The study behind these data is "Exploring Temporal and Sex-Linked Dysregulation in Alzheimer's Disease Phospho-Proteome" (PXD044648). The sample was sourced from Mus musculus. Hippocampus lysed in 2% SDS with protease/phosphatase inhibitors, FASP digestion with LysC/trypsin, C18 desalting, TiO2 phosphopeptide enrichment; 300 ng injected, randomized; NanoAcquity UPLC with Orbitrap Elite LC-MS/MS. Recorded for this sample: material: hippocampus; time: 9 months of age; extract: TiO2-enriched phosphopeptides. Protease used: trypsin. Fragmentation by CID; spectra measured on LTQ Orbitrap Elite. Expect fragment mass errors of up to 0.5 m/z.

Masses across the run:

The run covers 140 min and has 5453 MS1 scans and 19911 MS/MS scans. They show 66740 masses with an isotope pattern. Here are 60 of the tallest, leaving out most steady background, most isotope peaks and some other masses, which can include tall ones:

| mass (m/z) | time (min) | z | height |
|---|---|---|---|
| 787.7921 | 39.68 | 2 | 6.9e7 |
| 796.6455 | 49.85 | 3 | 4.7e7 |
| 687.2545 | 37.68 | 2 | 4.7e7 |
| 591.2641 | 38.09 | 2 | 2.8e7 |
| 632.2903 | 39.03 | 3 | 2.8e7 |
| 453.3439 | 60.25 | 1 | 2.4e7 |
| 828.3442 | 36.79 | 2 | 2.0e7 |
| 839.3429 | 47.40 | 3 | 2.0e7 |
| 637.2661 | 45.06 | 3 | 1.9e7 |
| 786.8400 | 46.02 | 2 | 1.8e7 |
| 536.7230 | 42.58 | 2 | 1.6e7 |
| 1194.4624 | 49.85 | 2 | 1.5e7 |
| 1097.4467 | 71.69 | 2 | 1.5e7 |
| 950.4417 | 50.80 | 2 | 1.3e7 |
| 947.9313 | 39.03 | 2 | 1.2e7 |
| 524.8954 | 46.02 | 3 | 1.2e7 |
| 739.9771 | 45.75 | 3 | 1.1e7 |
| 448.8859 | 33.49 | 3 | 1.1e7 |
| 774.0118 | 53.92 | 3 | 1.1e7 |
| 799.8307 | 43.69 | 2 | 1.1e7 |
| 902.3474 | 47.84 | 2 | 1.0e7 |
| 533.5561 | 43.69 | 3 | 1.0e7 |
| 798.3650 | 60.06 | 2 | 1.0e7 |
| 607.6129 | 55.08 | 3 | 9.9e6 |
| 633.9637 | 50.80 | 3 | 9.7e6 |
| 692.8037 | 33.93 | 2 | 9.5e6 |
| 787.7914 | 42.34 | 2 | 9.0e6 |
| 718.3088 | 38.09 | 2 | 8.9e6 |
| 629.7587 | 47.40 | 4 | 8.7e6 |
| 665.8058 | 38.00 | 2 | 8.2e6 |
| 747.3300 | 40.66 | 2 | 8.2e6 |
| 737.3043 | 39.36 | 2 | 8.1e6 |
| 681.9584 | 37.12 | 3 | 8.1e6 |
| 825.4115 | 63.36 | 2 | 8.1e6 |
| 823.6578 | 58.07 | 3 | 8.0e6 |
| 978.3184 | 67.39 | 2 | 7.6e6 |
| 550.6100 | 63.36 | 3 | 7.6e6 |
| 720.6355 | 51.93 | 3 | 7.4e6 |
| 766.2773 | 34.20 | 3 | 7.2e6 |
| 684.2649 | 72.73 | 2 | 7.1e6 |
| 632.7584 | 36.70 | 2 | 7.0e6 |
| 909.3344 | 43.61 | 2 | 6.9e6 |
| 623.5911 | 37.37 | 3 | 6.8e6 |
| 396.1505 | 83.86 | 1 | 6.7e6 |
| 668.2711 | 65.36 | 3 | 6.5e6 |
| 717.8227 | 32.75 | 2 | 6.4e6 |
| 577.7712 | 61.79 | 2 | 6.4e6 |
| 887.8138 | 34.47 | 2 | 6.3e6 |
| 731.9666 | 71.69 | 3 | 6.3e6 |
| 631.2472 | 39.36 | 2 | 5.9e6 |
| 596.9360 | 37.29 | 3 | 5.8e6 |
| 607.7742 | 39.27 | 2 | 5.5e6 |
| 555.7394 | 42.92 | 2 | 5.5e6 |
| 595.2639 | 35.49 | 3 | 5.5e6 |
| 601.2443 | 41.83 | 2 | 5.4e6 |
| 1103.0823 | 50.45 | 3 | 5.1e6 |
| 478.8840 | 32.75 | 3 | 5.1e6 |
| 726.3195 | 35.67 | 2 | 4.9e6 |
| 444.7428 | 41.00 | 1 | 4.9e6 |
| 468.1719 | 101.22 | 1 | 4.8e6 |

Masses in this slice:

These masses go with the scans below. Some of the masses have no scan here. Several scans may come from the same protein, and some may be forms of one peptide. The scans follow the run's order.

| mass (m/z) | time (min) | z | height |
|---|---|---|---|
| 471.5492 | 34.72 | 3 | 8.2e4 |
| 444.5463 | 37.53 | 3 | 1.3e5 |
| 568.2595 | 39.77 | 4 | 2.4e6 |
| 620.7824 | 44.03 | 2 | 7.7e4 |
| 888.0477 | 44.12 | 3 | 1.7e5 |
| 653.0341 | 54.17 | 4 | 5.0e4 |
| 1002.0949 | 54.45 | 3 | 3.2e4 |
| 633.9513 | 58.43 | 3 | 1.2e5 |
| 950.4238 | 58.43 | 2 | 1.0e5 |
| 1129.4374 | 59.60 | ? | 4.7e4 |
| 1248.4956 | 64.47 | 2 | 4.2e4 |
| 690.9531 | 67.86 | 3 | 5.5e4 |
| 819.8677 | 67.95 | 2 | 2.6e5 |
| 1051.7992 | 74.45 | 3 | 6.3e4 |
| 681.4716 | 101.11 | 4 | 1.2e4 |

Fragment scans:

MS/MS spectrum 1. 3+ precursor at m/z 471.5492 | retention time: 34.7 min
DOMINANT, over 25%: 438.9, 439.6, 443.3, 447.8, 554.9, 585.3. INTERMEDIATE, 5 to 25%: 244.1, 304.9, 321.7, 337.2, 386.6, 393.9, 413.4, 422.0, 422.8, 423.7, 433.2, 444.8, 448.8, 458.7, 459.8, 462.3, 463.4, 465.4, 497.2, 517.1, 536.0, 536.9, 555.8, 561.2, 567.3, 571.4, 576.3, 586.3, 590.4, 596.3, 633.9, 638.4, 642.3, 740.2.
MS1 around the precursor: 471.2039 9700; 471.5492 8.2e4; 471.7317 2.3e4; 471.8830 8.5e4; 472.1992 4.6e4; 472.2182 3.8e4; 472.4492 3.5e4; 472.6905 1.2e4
Hits:
* HS[+79.9663]PDRQDGPVPK, 99%
Protein: G-patch domain and KOW motifs-containing protein (Gpkow, Q56A08)
Peak labels: 244.1 y2, 497.2 y5, 740.2 y7, 554.9 y10²⁺, 638.4 y11²⁺, 304.9 b2, 517.1 b4, 337.2 b5²⁺, 458.7 b7²⁺, 585.3 b10²⁺, 633.9 b11²⁺, 576.3 b10-H2O²⁺, 536.0 b9²⁺ or b10-H3PO4²⁺, 438.9 precursor-H3PO4³⁺

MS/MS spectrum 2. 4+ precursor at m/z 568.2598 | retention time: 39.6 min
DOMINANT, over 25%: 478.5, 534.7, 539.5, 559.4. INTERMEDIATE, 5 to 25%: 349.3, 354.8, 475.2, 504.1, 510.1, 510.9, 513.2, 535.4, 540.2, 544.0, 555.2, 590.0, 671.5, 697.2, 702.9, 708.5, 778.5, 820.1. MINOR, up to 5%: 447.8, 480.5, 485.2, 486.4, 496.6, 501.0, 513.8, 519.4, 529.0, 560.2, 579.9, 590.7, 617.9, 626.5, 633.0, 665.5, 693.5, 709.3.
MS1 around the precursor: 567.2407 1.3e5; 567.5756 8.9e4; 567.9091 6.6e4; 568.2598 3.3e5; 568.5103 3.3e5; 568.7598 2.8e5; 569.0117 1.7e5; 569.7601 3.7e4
Hits:
* EEDC[+57.0215]HS[+79.9663]PTSKPPKPDQPLK, 75%
* EEDC[+57.0215]HSPTS[+79.9663]KPPKPDQPLK, 15%
* EEDC[+57.0215]HSPT[+79.9663]SKPPKPDQPLK, 10%
The doubt is over which residue is modified.
Protein: Eukaryotic translation initiation factor 4B (Eif4b, Q8BGD9)
Peak labels for the first candidate: 485.2 y4, 349.3 y6²⁺, 478.5 y13³⁺, 513.2 b9-H3PO4²⁺

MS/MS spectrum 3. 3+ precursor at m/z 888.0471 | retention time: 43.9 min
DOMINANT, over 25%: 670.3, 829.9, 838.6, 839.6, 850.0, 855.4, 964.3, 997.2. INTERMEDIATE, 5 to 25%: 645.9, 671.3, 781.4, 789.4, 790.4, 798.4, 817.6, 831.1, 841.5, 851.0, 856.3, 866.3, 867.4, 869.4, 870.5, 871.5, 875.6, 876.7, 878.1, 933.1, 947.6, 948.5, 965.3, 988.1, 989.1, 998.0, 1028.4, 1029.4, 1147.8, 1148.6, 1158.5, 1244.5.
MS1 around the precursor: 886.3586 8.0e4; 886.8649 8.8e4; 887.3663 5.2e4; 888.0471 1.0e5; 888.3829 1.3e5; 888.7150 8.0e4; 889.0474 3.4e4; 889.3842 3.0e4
Hits:
* SNS[+79.9663]PENRVPTQQSEDDQPPEEAK, 70%
* S[+79.9663]NSPENRVPTQQSEDDQPPEEAK, 20%
The doubt is over which residue is modified.
Protein: 480-kDa ankyrinG (Ank3, W6PPR4)
Peak labels for the first candidate: 670.3 y6, 798.4 y7, 1028.4 y9, 1244.5 y11, 850.0 y15²⁺, 1147.8 y20²⁺, 964.3 b8, 645.9 b11²⁺, 875.6 b15²⁺, 933.1 b16²⁺, 997.2 b17²⁺, 1158.5 b20²⁺, 781.4 y7-NH3, 988.1 b17-H2O²⁺, 866.3 b8-H3PO4 or b15-H2O²⁺, 855.4 precursor-H3PO4³⁺, 671.3 y6 M+1, 965.3 b8 M+1

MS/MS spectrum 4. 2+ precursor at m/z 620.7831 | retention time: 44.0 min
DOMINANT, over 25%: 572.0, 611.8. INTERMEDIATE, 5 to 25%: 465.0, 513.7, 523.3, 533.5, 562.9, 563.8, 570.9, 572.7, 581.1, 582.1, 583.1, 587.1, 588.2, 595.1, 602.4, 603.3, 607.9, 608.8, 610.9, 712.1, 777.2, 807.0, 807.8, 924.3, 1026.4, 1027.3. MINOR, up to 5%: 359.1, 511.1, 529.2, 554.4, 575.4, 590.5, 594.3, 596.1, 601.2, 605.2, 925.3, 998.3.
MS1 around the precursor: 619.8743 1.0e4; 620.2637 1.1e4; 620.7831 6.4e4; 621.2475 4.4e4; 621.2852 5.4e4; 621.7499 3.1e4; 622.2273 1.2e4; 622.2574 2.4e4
Hits:
* SQTPS[+79.9663]PSTLSR, 20%
* TISNLEGS[+79.9663]PSR, 15%
Another sequence also explains some of the peaks.
Protein: Ral GTPase-activating protein subunit alpha-1 (Ralgapa1, Q6GYP7), if the peptide is right
Peak labels for the first candidate: 924.3 y8, 513.7 y9²⁺, 581.1 b5, 562.9 b5-H2O or y5, 572.0 precursor-H3PO4²⁺, 611.8 precursor-H2O²⁺, 925.3 y8 M+1

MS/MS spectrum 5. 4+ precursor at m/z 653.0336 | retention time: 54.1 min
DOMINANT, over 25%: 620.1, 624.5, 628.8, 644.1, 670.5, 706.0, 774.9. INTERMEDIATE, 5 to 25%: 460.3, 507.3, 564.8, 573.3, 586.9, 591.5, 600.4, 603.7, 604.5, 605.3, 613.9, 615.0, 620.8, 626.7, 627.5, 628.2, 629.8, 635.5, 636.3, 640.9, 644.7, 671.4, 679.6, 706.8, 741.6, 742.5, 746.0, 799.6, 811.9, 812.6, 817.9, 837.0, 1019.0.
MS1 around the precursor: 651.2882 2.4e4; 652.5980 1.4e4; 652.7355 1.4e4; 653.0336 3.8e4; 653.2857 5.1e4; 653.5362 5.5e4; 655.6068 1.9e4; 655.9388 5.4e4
Hits:
* TGESARS[+79.9663]EDDAASGEHDIQIEGVR, 45%
* TGES[+79.9663]ARSEDDAASGEHDIQIEGVR, 40%
* T[+79.9663]GESARSEDDAASGEHDIQIEGVR, 10%
The doubt is over which residue is modified.
Protein: Synaptic vesicle 2-related protein (Svop, Q8BFT9)
Peak labels for the first candidate: 460.3 y4, 573.3 y5, 670.5 y12²⁺, 706.0 y13²⁺, 741.6 y14²⁺, 774.9 y21³⁺, 507.3 b9²⁺, 564.8 b10²⁺, 600.4 b11²⁺, 1019.0 b19²⁺, 586.9 b12-H3PO4²⁺, 679.6 b13²⁺ or b19³⁺, 628.8 precursor-H3PO4⁴⁺

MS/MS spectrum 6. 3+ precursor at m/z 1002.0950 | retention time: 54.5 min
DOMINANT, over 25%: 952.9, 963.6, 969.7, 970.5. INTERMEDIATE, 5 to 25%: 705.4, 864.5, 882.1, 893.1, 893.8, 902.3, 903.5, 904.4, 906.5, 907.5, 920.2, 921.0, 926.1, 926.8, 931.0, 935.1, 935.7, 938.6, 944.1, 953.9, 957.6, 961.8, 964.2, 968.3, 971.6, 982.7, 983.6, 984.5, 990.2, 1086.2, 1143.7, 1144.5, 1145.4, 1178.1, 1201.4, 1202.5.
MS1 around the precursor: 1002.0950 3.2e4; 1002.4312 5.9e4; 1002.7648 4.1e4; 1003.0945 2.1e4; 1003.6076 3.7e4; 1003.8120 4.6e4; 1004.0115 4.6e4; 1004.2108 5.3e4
Hits:
* LDVSHS[+79.9663]DTEESVTDHAGPPSSELQGSDK, 40%
* LDVS[+79.9663]HSDTEESVTDHAGPPSSELQGSDK, 25%
* LDVSHSDTEES[+79.9663]VTDHAGPPSSELQGSDK, 15%
The doubt is over which residue is modified.
Protein: 480-kDa ankyrinG (Ank3, W6PPR4), if the peptide is right
Peak labels for the first candidate: 1144.5 y11, 1201.4 y12, 705.4 y14²⁺, 906.5 y18²⁺, 1086.2 y21²⁺, 1143.7 y22²⁺, 902.3 b16²⁺, 931.0 b17²⁺, 1178.1 y23-H3PO4²⁺, 882.1 b17-H3PO4²⁺, 969.7 precursor-H3PO4³⁺, 1145.4 y11 M+1, 1202.5 y12 M+1

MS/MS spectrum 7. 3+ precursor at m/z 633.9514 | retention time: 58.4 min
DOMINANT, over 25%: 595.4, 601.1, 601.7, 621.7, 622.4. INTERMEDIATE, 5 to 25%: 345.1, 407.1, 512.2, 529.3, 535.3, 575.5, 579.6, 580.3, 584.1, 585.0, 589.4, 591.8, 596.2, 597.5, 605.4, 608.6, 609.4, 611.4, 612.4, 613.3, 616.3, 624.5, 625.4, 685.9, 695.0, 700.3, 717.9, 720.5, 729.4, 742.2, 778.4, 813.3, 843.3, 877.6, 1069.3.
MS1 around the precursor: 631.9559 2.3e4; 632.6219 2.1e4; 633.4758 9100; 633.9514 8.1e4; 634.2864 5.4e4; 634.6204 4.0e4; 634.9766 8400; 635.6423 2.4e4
Hits:
* HQSYLALDETETS[+79.9663]PTK, 98%
Protein: 480-kDa ankyrinG (Ank3, W6PPR4)
Peak labels: 345.1 y3, 512.2 y4, 613.3 y5, 742.2 y6, 843.3 y7, 601.1 y10²⁺, 700.3 b6, 813.3 b7, 407.1 b7²⁺, 529.3 b9²⁺, 579.6 b10²⁺, 695.0 b12²⁺, 778.4 b13²⁺, 877.6 b15²⁺, 1069.3 y9-H2O, 535.3 y9-H2O²⁺, 591.8 y10-H2O²⁺, 611.4 b5-H2O, 612.4 b5-NH3, 685.9 b12-H2O²⁺, 729.4 b13-H3PO4²⁺, 601.7 precursor-H3PO4³⁺

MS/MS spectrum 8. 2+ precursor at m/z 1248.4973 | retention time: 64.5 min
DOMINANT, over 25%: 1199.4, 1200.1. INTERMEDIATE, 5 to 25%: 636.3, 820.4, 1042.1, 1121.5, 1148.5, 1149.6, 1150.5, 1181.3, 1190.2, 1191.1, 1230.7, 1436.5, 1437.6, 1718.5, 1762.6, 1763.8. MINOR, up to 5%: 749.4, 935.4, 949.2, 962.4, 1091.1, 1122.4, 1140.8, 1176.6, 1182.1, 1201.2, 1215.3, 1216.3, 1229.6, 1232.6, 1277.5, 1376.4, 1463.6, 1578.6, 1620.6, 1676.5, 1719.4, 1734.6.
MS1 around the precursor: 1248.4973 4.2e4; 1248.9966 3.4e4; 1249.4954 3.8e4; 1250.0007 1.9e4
Hits:
* LSDGEYIS[+79.9663]DGEEGEDAITGDTDK, 85%
Protein: 480-kDa ankyrinG (Ank3, W6PPR4)
Peak labels: 636.3 y6, 749.4 y7, 820.4 y8, 935.4 y9, 1121.5 y11, 1436.5 y14, 1718.5 y16, 1091.1 y20²⁺, 1676.5 b15, 1232.6 y12-H2O, 1620.6 y16-H3PO4, 1042.1 y20-H3PO4²⁺, 962.4 b9-H3PO4, 1148.5 b11-H3PO4, 1277.5 b12-H3PO4, 1463.6 b14-H3PO4, 1578.6 b15-H3PO4, 1762.6 b17-H3PO4, 1199.4 precursor-H3PO4²⁺, 1122.4 y11 M+1, 1437.6 y14 M+1, 1719.4 y16 M+1, 1763.8 b17-H3PO4 M+1

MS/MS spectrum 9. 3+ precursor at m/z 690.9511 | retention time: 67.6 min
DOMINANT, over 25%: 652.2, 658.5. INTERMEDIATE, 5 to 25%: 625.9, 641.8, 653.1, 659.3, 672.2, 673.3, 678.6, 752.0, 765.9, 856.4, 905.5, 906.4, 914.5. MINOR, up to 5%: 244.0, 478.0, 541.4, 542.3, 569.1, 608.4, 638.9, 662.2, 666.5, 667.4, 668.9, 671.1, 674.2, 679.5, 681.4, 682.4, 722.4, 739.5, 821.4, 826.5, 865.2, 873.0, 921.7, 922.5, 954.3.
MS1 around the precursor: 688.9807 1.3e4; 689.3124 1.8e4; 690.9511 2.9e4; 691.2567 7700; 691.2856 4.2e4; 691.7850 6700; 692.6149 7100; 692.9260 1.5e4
Hits:
* VEQALSEVAS[+79.9663]S[+79.9663]LQSS[+79.9663]APK, 35%
* VEQALSEVAS[+79.9663]S[+79.9663]LQS[+79.9663]SAPK, 30%
* VEQALSEVAS[+79.9663]SLQS[+79.9663]S[+79.9663]APK, 10%
The doubt is over which residue is modified.
Protein: Tetratricopeptide repeat protein 7B (Ttc7b, E9Q6P5), if the peptide is right
Peak labels for the first candidate: 569.1 y5, 608.4 y10²⁺, 722.4 y12²⁺, 765.9 y13²⁺, 541.4 b5, 856.4 b8, 752.0 b13²⁺, 673.3 y12-H3PO4²⁺, 873.0 y16-H3PO4²⁺, 638.9 b12-H3PO4²⁺, 905.5 b16-H2O²⁺, 658.5 precursor-H3PO4³⁺

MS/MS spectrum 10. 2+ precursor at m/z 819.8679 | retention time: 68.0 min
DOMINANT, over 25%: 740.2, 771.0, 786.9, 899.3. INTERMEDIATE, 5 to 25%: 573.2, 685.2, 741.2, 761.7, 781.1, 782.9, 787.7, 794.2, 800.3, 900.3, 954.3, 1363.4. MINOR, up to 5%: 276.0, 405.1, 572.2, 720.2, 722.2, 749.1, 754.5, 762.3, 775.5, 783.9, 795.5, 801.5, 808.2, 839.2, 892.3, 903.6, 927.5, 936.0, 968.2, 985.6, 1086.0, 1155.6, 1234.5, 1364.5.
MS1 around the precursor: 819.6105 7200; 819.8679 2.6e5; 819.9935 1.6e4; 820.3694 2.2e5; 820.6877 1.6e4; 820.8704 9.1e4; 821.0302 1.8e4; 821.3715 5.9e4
Hits:
* KM[+15.9949]ES[+79.9663]IDEYIMRK, 90%
Protein: Nucleolar and spindle-associated protein 1 (Nusap1, Q9ERH4)
Peak labels: 839.2 y6, 954.3 y7, 1234.5 y9, 1363.4 y10, 276.0 b2, 405.1 b3, 572.2 b4, 685.2 b5, 800.3 b6, 771.0 precursor-H3PO4²⁺, 1364.5 y10 M+1

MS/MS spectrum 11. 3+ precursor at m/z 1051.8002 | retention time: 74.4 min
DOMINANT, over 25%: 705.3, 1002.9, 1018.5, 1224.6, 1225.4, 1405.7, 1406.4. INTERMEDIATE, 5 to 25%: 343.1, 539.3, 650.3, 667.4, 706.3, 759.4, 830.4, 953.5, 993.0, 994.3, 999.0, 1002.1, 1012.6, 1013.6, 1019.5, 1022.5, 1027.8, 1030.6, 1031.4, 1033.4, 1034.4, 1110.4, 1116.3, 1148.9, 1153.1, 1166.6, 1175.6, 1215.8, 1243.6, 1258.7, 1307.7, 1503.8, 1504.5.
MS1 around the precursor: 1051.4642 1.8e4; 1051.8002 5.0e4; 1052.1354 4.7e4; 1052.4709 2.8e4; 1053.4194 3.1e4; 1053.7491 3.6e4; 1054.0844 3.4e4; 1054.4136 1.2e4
Hits:
* VQPPSPVPPGAEAS[+79.9663]DSS[+79.9663]DDESLYQPVPVK via the M+1 peak, 25%
* VQPPSPVPPGAEAS[+79.9663]DS[+79.9663]SDDESLYQPVPVK via the M+1 peak, 20%
* VQPPSPVPPGAEASDS[+79.9663]S[+79.9663]DDESLYQPVPVK via the M+1 peak, 15%
* VQPPSPVPPGAEAS[+79.9663]DSSDDES[+79.9663]LYQPVPVK via the M+1 peak, 10%
The doubt is over which residue is modified.
Protein: 480-kDa ankyrinG (Ank3, W6PPR4), if the peptide is right
Peak labels for the first candidate: 343.1 y3, 539.3 y5, 667.4 y6, 830.4 y7, 1030.6 y9, 999.0 y17²⁺, 1224.6 y22²⁺, 705.3 b7, 1243.6 b23²⁺, 1307.7 b24²⁺, 1405.7 b26²⁺, 1503.8 b28²⁺, 650.3 y6-NH3, 1175.6 y22-H3PO4²⁺, 1225.4 y23-H3PO4²⁺, 1153.1 b22-H2O²⁺, 1258.7 b24-H3PO4²⁺, 1012.6 y9-H2O or b20-H3PO4²⁺, 1018.5 precursor-H3PO4³⁺

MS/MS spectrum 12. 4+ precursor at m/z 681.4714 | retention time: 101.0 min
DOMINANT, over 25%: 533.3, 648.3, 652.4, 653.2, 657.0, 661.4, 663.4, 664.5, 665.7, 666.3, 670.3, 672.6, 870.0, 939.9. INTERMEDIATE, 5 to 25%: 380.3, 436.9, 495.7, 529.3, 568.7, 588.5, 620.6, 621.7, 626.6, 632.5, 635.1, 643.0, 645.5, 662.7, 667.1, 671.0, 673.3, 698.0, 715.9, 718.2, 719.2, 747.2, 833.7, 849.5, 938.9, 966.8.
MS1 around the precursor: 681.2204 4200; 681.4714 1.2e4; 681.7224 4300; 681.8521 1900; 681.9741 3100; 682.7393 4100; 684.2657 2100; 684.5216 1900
Hits: none found

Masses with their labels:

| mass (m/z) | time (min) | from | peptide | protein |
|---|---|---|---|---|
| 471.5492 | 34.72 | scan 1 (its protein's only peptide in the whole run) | HS[+79.9663]PDRQDGPVPK | Gpkow (rests on one peptide) |
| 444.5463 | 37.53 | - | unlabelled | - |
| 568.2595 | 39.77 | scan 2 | EEDC[+57.0215]HS[+79.9663]PTSKPPKPDQPLK (site uncertain) | Eif4b |
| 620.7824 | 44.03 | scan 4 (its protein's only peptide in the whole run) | SQTPS[+79.9663]PSTLSR (only a guess) | Ralgapa1, if the peptide is right (rests on one peptide) |
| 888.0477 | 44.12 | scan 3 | SNS[+79.9663]PENRVPTQQSEDDQPPEEAK (site uncertain) | Ank3 |
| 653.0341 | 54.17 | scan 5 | TGESARS[+79.9663]EDDAASGEHDIQIEGVR (site uncertain) | Svop |
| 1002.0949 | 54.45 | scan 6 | LDVSHS[+79.9663]DTEESVTDHAGPPSSELQGSDK (only a guess) | Ank3, if the peptide is right |
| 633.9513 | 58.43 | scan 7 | HQSYLALDETETS[+79.9663]PTK | Ank3 |
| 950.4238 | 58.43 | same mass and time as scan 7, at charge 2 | HQSYLALDETETS[+79.9663]PTK | Ank3 |
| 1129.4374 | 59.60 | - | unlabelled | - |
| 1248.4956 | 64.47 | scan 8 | LSDGEYIS[+79.9663]DGEEGEDAITGDTDK | Ank3 |
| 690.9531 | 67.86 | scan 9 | VEQALSEVAS[+79.9663]S[+79.9663]LQSS[+79.9663]APK (only a guess) | Ttc7b, if the peptide is right |
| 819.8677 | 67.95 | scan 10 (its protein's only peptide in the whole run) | KM[+15.9949]ES[+79.9663]IDEYIMRK | Nusap1 (rests on one peptide) |
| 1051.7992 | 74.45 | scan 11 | VQPPSPVPPGAEAS[+79.9663]DSS[+79.9663]DDESLYQPVPVK via the M+1 peak (only a guess) | Ank3, if the peptide is right |
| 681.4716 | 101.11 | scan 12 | unlabelled | - |

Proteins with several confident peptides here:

- Scans 3, 7 and 8: 3 peptides of 480-kDa ankyrinG (Ank3, W6PPR4). These scans cover residues 860-882, 2660-2682 and 3018-3033 of its 4332 residues. Scans 6 and 11 may belong here too.